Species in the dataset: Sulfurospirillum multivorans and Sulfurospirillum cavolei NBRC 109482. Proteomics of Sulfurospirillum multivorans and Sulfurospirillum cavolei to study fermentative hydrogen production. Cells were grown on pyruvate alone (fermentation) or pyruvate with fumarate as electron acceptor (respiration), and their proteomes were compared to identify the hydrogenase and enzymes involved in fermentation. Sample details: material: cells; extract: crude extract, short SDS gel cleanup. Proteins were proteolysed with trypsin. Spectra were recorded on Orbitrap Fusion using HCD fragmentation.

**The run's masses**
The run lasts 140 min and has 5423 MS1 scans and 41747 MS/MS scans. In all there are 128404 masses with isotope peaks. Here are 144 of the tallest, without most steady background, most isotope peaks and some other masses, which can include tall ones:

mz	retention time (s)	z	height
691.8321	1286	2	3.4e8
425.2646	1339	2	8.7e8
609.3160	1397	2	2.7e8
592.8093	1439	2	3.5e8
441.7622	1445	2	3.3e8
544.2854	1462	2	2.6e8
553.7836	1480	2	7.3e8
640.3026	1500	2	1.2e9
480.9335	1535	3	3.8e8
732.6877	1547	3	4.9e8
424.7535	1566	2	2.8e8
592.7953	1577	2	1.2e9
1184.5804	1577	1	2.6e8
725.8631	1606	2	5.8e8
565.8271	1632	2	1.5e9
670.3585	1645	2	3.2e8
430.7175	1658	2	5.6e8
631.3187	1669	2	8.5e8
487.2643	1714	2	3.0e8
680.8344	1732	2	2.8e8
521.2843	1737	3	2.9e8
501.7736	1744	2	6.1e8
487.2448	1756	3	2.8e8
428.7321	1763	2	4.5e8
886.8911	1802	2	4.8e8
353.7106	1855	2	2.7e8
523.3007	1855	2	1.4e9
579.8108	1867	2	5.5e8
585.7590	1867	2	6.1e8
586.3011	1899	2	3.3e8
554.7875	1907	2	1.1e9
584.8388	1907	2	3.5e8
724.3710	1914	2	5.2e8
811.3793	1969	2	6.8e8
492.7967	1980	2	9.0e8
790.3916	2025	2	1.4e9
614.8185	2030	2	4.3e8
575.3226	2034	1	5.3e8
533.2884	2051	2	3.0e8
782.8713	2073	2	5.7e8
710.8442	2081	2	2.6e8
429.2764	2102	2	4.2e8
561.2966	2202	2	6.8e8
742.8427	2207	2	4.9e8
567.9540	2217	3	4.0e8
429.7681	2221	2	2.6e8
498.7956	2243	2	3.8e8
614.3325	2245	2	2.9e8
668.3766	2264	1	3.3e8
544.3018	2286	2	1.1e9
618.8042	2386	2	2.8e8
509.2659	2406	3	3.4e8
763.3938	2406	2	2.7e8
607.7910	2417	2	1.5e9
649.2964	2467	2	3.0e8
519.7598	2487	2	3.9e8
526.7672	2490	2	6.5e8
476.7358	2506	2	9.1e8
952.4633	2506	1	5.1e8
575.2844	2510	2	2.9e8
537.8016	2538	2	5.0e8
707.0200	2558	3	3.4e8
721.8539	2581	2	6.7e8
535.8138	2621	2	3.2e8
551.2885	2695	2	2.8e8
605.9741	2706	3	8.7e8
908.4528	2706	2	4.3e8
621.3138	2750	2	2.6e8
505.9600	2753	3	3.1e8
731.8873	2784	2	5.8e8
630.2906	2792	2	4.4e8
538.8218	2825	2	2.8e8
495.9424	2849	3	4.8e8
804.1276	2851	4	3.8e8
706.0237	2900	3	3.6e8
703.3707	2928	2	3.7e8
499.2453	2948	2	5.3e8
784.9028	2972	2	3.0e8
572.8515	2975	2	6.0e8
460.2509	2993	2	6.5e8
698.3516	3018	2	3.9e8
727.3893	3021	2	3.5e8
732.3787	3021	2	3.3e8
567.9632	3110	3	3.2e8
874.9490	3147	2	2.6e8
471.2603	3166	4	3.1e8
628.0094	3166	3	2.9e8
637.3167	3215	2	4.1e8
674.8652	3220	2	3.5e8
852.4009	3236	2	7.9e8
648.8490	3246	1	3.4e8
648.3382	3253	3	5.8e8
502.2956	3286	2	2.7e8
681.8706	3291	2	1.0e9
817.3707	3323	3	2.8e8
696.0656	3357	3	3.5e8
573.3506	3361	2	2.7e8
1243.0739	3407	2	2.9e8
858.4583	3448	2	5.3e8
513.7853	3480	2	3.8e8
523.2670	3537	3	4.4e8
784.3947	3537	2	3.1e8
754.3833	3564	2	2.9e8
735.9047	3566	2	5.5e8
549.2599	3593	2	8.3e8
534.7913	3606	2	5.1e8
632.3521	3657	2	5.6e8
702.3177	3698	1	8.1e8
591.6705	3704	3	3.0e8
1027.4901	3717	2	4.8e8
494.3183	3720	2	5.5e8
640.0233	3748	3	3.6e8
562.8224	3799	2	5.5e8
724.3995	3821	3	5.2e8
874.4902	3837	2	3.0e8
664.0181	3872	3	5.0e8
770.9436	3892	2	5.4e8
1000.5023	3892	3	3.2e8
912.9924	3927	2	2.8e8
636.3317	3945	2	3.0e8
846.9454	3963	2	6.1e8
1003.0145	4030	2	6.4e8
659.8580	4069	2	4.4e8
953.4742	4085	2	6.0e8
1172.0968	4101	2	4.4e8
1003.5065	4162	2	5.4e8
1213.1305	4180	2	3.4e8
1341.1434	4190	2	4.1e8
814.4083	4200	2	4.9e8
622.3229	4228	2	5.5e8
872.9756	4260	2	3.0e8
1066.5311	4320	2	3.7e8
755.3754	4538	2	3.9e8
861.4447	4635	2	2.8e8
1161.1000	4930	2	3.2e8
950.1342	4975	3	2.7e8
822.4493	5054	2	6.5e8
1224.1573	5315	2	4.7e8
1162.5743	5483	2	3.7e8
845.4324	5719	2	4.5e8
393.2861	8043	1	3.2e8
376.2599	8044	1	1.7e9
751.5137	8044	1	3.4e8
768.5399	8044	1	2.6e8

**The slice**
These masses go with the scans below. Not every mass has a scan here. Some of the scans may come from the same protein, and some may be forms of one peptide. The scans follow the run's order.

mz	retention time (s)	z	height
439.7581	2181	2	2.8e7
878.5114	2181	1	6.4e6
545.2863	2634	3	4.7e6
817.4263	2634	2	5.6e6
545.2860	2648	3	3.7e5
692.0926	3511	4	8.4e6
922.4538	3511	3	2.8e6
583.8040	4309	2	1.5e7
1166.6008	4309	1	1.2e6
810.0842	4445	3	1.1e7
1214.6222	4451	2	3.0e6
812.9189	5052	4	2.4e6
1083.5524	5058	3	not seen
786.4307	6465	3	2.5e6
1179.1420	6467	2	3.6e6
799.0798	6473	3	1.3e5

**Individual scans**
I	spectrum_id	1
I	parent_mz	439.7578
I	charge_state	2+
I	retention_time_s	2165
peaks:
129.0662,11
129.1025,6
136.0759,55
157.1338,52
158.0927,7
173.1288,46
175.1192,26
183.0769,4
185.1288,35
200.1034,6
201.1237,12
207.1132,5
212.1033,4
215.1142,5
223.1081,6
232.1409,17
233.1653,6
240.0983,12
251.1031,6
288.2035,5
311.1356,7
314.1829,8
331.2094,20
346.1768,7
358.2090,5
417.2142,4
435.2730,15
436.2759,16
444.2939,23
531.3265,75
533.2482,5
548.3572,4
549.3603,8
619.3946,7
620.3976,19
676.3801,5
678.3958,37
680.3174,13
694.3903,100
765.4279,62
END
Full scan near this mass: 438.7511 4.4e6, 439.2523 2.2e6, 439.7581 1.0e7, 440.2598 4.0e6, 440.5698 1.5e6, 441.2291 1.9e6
Peptide call: IAYSIVGR
Assignment confidence: 99%
From: Glutamyl-tRNA reductase (hemA, A0AA86ALY6)
Identified fragments: 136.0759: immonium Y; 157.1338: a2; 158.0927: y1-NH3; 173.1288: internal SI-CO; 175.1192: y1; 185.1288: b2; 201.1237: internal SI; 215.1142: y2-NH3; 223.1081: internal YS-CO; 232.1409: y2; 251.1031: internal YS; 314.1829: y3-NH3; 331.2094: y3; 417.2142: b4-H2O; 444.2939: y4; 531.3265: y5; 676.3801: y6-H2O; 694.3903: y6; 765.4279: y7

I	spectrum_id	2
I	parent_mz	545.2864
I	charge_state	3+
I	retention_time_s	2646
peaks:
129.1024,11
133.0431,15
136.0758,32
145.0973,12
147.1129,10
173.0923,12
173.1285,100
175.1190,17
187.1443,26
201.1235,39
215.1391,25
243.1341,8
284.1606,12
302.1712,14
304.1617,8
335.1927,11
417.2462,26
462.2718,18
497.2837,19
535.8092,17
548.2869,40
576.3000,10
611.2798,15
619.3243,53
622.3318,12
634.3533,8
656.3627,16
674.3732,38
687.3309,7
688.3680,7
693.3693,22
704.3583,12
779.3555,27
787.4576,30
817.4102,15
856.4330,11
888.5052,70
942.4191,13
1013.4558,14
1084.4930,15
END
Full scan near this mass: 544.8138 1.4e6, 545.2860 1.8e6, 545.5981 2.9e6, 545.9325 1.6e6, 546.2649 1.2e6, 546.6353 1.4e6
Peptide call: KGYIPEELQDQVSK
Assignment confidence: 90%
From: Glutamyl-tRNA reductase (hemA, A0AA86ALY6)
Identified fragments: 129.1024: y1-H2O; 136.0758: immonium Y; 147.1129: y1; 462.2718: b4; 576.3000: y5; 687.3309: y6-NH3; 688.3680: b6; 704.3583: y6; 817.4102: b7
Looks chimeric with: SLTLEPLSTK, charge 2, m/z 544.81; its peaks: 201.1235: b2; 302.1712: b3; 335.1927: y3; 674.3732: y6; 787.4576: y7; 888.5052: y8

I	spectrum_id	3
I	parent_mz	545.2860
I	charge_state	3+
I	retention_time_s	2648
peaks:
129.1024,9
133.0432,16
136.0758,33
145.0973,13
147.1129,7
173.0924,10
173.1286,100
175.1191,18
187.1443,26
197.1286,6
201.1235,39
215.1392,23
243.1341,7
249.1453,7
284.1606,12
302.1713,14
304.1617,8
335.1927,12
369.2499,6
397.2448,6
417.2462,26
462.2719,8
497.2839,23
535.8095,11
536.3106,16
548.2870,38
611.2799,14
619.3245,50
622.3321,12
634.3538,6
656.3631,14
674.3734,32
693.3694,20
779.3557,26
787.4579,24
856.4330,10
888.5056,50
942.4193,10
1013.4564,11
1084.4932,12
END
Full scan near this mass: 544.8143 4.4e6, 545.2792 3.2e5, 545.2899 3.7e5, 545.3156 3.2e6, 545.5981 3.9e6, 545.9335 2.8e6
Peptide call: KGYIPEELQDQVSK
Assignment confidence: 60%
From: Glutamyl-tRNA reductase (hemA, A0AA86ALY6), if the peptide is right
Identified fragments: 129.1024: y1-H2O; 136.0758: immonium Y; 147.1129: y1; 462.2719: b4
Looks chimeric with: SLTLEPLSTK, charge 2, m/z 544.81; its peaks: 201.1235: b2; 302.1713: b3; 335.1927: y3; 674.3734: y6; 787.4579: y7; 888.5056: y8

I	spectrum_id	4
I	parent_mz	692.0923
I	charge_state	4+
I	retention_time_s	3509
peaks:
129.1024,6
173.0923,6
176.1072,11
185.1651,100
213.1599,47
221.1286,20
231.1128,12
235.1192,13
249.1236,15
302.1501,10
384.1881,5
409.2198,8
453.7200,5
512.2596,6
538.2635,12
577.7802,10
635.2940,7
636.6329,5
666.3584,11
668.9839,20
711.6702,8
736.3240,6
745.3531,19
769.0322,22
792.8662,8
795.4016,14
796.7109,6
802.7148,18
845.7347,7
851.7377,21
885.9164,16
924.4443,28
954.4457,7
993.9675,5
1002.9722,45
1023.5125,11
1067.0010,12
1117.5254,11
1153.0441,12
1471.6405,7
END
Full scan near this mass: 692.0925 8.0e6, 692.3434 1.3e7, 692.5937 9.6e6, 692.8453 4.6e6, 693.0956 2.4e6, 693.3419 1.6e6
Peptide call: LVFTATGAPHSVISDDMVEEKEFSR
Assignment confidence: 99%
From: Glutamyl-tRNA reductase (hemA, A0AA86ALY6)
Identified fragments: 173.0923: internal TA; 185.1651: a2; 213.1599: b2; 221.1286: internal FT-CO; 231.1128: internal FT-H2O; 235.1192: internal PH; 249.1236: internal FT; 409.2198: y3; 453.7200: y7-H2O++; 512.2596: y8++; 538.2635: y4; 577.7802: y9++; 635.2940: y10++; 636.6329: y16+++; 666.3584: y5; 668.9839: y17+++; 711.6702: y19+++; 736.3240: y12++; 745.3531: y20+++; 769.0322: y21+++; 792.8662: y13++; 795.4016: y6; 802.7148: y22+++; 851.7377: y23+++; 885.9164: y15++; 924.4443: y7; 954.4457: y16++; 993.9675: y17-H2O++; 1002.9722: y17++; 1023.5125: y8; 1067.0010: y19++; 1117.5254: y20++; 1153.0441: y21++; 1471.6405: y12

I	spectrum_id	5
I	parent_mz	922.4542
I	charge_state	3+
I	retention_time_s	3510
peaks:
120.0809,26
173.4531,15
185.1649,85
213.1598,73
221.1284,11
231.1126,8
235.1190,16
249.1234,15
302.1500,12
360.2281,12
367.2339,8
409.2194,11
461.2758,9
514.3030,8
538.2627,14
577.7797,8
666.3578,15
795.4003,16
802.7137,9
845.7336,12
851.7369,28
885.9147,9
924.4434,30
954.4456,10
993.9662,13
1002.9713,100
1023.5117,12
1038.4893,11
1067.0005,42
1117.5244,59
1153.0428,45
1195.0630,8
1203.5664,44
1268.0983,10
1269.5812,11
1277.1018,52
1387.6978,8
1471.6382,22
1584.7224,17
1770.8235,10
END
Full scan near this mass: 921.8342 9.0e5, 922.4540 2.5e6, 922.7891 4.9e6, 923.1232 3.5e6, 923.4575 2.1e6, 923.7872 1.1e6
Same neutral mass as scan 4, in a different charge state and at about the same time. Shared peaks include that scan's y15++, y16++, y17++, y19++, y20++, y21++, y22+++ and y23+++.
Peptide call: LVFTATGAPHSVISDDMVEEKEFSR
Assignment confidence: 99%
From: Glutamyl-tRNA reductase (hemA, A0AA86ALY6)
Identified fragments: 120.0809: immonium F; 185.1649: a2; 213.1598: b2; 221.1284: internal FT-CO; 231.1126: internal FT-H2O; 235.1190: internal PH; 249.1234: internal FT; 360.2281: b3; 409.2194: y3; 461.2758: b4; 514.3030: b5-H2O; 538.2627: y4; 577.7797: y9++; 666.3578: y5; 795.4003: y6; 802.7137: y22+++; 851.7369: y23+++; 885.9147: y15++; 924.4434: y7; 954.4456: y16++; 993.9662: y17-H2O++; 1002.9713: y17++; 1023.5117: y8; 1038.4893: y18++; 1067.0005: y19++; 1117.5244: y20++; 1153.0428: y21++; 1195.0630: y22-NH3++; 1203.5664: y22++; 1268.0983: y23-H2O++; 1269.5812: y10; 1277.1018: y23++; 1471.6382: y12; 1584.7224: y13; 1770.8235: y15

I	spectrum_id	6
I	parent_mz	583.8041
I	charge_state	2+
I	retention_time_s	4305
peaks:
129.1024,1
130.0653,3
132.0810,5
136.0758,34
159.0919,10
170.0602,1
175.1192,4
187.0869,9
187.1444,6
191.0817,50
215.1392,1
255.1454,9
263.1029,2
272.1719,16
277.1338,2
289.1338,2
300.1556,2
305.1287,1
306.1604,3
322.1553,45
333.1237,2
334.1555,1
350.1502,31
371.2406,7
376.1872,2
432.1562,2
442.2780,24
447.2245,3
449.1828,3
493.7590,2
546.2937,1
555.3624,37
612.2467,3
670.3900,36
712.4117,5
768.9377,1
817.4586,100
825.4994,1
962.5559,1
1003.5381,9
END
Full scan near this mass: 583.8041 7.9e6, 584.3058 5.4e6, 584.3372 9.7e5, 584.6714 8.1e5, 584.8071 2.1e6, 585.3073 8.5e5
Peptide call: YWFDIAVPR
Assignment confidence: 99%
From: Glutamyl-tRNA reductase (hemA, A0AA86ALY6)
Identified fragments: 136.0758: immonium Y; 159.0919: immonium W; 175.1192: y1; 255.1454: y2-NH3; 263.1029: internal FD; 272.1719: y2; 300.1556: internal DIA; 306.1604: internal WF-CO; 322.1553: a2; 334.1555: internal WF; 350.1502: b2; 371.2406: y3; 376.1872: internal FDI; 442.2780: y4; 447.2245: internal FDIA; 449.1828: internal WFD; 493.7590: y8-NH3++; 555.3624: y5; 612.2467: b4; 670.3900: y6; 817.4586: y7; 1003.5381: y8

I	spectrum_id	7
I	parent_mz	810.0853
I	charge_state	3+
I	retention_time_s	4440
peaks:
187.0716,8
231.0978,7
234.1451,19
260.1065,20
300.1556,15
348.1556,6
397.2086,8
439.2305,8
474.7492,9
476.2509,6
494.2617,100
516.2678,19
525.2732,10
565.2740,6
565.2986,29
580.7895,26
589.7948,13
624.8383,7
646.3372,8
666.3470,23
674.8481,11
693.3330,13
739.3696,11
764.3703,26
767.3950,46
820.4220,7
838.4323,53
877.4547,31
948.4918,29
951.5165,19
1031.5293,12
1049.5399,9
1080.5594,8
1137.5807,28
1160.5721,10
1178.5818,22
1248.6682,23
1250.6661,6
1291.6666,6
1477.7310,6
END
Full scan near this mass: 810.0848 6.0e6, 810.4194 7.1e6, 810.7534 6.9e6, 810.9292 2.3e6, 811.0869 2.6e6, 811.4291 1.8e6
Peptide call: NLEHAQALATELGELATTAPYSK
Assignment confidence: 99%
From: Glutamyl-tRNA reductase (hemA, A0AA86ALY6)
Identified fragments: 187.0716: internal GE; 231.0978: internal TE; 234.1451: y2; 300.1556: internal ELG; 348.1556: internal PYS; 397.2086: y3; 439.2305: b8++; 474.7492: b9++; 476.2509: y4-H2O; 494.2617: y4; 516.2678: b10-H2O++; 525.2732: b10++; 565.2740: b5; 565.2986: y5; 580.7895: b11-H2O++; 589.7948: b11++; 646.3372: b12++; 666.3470: y6; 674.8481: b13++; 693.3330: b6; 739.3696: b14++; 764.3703: b7; 767.3950: y7; 820.4220: y8-H2O; 838.4323: y8; 877.4547: b8; 948.4918: b9; 951.5165: y9; 1031.5293: b10-H2O; 1049.5399: b10; 1080.5594: y10; 1137.5807: y11; 1160.5721: b11-H2O; 1178.5818: b11; 1250.6661: y12; 1291.6666: b12; 1477.7310: b14

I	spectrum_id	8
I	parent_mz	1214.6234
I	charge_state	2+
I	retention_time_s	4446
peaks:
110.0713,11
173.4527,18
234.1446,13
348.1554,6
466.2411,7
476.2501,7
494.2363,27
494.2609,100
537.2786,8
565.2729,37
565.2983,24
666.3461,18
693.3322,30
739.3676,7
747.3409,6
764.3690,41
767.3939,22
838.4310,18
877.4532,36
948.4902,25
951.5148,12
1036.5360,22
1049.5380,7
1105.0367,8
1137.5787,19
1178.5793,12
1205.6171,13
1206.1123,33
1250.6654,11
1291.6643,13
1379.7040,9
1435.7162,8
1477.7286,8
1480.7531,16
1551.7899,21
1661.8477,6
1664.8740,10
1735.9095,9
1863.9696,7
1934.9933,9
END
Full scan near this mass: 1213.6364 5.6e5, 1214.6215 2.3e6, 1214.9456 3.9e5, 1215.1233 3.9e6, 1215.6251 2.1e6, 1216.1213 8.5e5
Same neutral mass as scan 7, in a different charge state and at about the same time. The peaks in common include scan 7's y4, y5, y6, y7, y8, y9, y11 and y12.
Peptide call: NLEHAQALATELGELATTAPYSK
Assignment confidence: 99%
From: Glutamyl-tRNA reductase (hemA, A0AA86ALY6)
Identified fragments: 110.0713: immonium H; 234.1446: y2; 348.1554: internal PYS; 466.2411: a4; 476.2501: y4-H2O; 494.2363: b4; 494.2609: y4; 537.2786: a5; 565.2729: b5; 565.2983: y5; 666.3461: y6; 693.3322: b6; 739.3676: b14++; 747.3409: b7-NH3; 764.3690: b7; 767.3939: y7; 838.4310: y8; 877.4532: b8; 948.4902: b9; 951.5148: y9; 1036.5360: y20++; 1049.5380: b10; 1137.5787: y11; 1178.5793: b11; 1205.6171: parent-H2O++; 1206.1123: parent-NH3++; 1250.6654: y12; 1291.6643: b12; 1379.7040: y13; 1477.7286: b14; 1480.7531: y14; 1551.7899: y15; 1661.8477: b16; 1664.8740: y16; 1735.9095: y17; 1934.9933: b19

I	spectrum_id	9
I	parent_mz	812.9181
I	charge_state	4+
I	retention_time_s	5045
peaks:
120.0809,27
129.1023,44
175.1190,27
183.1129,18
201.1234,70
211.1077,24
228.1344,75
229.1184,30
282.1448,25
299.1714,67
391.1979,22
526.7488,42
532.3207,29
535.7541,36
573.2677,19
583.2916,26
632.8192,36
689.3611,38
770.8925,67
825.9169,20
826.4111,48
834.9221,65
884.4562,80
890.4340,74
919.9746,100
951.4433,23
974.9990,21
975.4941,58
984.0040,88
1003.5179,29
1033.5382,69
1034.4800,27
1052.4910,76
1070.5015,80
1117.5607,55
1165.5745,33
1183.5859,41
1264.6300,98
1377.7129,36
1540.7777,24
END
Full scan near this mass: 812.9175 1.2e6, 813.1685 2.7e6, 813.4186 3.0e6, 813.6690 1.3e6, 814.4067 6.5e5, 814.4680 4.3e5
Peptide call: EVAEKPEADTIVQAVQYIFNINEDQTKR
Assignment confidence: 99%
From: Glutamyl-tRNA reductase (hemA, A0AA86ALY6)
Identified fragments: 120.0809: immonium F; 175.1190: y1; 201.1234: a2; 211.1077: b2-H2O; 228.1344: internal VQ; 229.1184: b2; 282.1448: b3-H2O; 299.1714: internal VQA; 391.1979: internal VQY; 526.7488: b10-H2O++; 532.3207: y4; 535.7541: b10++; 583.2916: b11-H2O++; 632.8192: y10++; 689.3611: y11++; 770.8925: y12++; 825.9169: y13-H2O++; 826.4111: y13-NH3++; 834.9221: y13++; 884.4562: y14++; 890.4340: y7; 919.9746: y15++; 951.4433: b9-H2O; 974.9990: y16-H2O++; 975.4941: y16-NH3++; 984.0040: y16++; 1003.5179: y8; 1033.5382: y17++; 1052.4910: b10-H2O; 1070.5015: b10; 1117.5607: y9; 1165.5745: b11-H2O; 1183.5859: b11; 1264.6300: y10; 1377.7129: y11; 1540.7777: y12

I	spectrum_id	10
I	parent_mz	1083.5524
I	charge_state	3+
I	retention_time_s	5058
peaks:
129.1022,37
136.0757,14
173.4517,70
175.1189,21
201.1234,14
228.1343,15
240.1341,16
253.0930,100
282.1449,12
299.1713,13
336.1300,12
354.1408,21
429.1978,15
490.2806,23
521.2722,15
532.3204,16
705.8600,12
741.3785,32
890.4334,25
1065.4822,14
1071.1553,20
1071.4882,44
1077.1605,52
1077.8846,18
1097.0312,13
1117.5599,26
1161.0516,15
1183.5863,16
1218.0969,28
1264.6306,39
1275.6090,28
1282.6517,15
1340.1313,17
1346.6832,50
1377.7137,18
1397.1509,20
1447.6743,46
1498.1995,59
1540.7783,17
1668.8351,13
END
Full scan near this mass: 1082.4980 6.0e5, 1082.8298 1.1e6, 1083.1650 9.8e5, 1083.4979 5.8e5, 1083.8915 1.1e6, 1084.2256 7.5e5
Same neutral mass as scan 9, in a different charge state and at about the same time. The peaks in common include scan 9's b11, y1, y4, y7, y9, y10, y11 and y12.
Peptide call: EVAEKPEADTIVQAVQYIFNINEDQTKR
Assignment confidence: 99%
From: Glutamyl-tRNA reductase (hemA, A0AA86ALY6)
Identified fragments: 136.0757: immonium Y; 175.1189: y1; 201.1234: a2; 282.1449: b3-H2O; 299.1713: internal VQA; 429.1978: b4; 532.3204: y4; 705.8600: b13++; 741.3785: b14++; 890.4334: y7; 1077.8846: parent-NH3+++; 1117.5599: y9; 1183.5863: b11; 1264.6306: y10; 1282.6517: b12; 1346.6832: y23++; 1377.7137: y11; 1540.7783: y12; 1668.8351: y13

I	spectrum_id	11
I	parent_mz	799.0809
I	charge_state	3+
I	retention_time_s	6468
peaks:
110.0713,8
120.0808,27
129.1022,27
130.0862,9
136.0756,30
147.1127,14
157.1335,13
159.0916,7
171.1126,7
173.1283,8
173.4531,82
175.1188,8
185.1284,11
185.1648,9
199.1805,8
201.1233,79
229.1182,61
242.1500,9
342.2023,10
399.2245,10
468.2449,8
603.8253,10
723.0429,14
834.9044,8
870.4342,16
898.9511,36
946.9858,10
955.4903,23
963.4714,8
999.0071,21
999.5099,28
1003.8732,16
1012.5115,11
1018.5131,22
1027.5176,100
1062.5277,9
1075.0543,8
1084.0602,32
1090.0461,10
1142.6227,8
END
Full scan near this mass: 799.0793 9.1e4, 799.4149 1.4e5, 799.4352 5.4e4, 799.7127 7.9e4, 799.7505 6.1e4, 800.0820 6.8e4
Peptide call: DLLGSIGGLSALVVGAGEMSQLAAK with a calcium ion in place of two protons (+37.947 Da); the site is not settled
Assignment confidence: 40%
From: Glutamyl-tRNA reductase (hemA, A0AA86ALY6), if the peptide is right
Identified fragments: 129.1022: y1-H2O; 130.0862: y1-NH3; 147.1127: y1; 157.1335: internal AL-CO; 171.1126: internal LG; 185.1284: internal AL; 201.1233: a2; 229.1182: b2; 242.1500: internal QL; 342.2023: b3; 399.2245: b4; 468.2449: b5-H2O; 723.0429: y23+++; 870.4342: y18++; 898.9511: y19++; 946.9858: y20-NH3++; 955.4903: y20++; 999.0071: y21++; 999.5099: y21++ isotope; 1018.5131: y22-H2O++; 1027.5176: y22++; 1075.0543: y23-H2O++; 1084.0602: y23++

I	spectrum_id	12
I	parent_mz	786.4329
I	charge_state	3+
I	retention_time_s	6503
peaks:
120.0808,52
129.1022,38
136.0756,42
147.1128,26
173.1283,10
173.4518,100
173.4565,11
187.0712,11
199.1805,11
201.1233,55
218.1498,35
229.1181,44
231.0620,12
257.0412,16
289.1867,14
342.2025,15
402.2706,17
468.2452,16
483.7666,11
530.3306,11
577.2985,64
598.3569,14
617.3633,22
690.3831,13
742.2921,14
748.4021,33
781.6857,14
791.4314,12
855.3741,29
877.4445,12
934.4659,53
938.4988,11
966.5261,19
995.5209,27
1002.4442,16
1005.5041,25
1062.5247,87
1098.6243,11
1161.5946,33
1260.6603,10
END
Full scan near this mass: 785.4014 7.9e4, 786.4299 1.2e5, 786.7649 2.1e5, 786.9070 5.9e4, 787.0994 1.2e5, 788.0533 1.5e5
Peptide call: DLLGSIGGLSALVVGAGEMSQLAAK
Assignment confidence: 99%
From: Glutamyl-tRNA reductase (hemA, A0AA86ALY6)
Identified fragments: 129.1022: y1-H2O; 147.1128: y1; 187.0712: internal GE; 201.1233: a2; 218.1498: y2; 229.1181: b2; 289.1867: y3; 342.2025: b3; 402.2706: y4; 468.2452: b5-H2O; 530.3306: y5; 617.3633: y6; 748.4021: y7; 877.4445: y8; 934.4659: y9; 966.5261: b11-H2O; 1005.5041: y10; 1062.5247: y11; 1161.5946: y12; 1260.6603: y13
Looks chimeric with: FHGGDNNLFYSLGFTIPFDAK, charge 3, m/z 787.39; its peaks: 577.2985: y5; 690.3831: y6; 742.2921: b7; 791.4314: y7; 855.3741: b8; 938.4988: y8; 995.5209: y9; 1002.4442: b9

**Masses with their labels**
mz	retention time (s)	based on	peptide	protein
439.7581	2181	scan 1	IAYSIVGR	hemA
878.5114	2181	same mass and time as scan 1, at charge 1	IAYSIVGR	hemA
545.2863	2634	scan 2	KGYIPEELQDQVSK	hemA
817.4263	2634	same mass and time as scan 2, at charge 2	KGYIPEELQDQVSK	hemA
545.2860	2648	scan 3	KGYIPEELQDQVSK (uncertain)	hemA, if the peptide is right
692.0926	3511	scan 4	LVFTATGAPHSVISDDMVEEKEFSR	hemA
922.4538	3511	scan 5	LVFTATGAPHSVISDDMVEEKEFSR	hemA
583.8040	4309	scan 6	YWFDIAVPR	hemA
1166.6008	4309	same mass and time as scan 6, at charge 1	YWFDIAVPR	hemA
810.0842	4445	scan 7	NLEHAQALATELGELATTAPYSK	hemA
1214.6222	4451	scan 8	NLEHAQALATELGELATTAPYSK	hemA
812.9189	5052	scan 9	EVAEKPEADTIVQAVQYIFNINEDQTKR	hemA
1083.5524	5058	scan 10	EVAEKPEADTIVQAVQYIFNINEDQTKR	hemA
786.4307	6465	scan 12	DLLGSIGGLSALVVGAGEMSQLAAK	hemA
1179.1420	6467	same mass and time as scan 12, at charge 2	DLLGSIGGLSALVVGAGEMSQLAAK	hemA
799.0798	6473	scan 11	DLLGSIGGLSALVVGAGEMSQLAAK + a calcium ion in place of two protons (+37.947 Da) (site open) (only a guess)	hemA, if the peptide is right

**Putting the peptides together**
- Scans 1, 2, 4, 5, 6, 7, 8, 9, 10 and 12: 7 peptides of Glutamyl-tRNA reductase (hemA, A0AA86ALY6). These scans cover residues 176-200, 215-237, 247-280, 315-322, 361-374 and 393-420 of its 434 residues. Scans 3 and 11 may belong here too.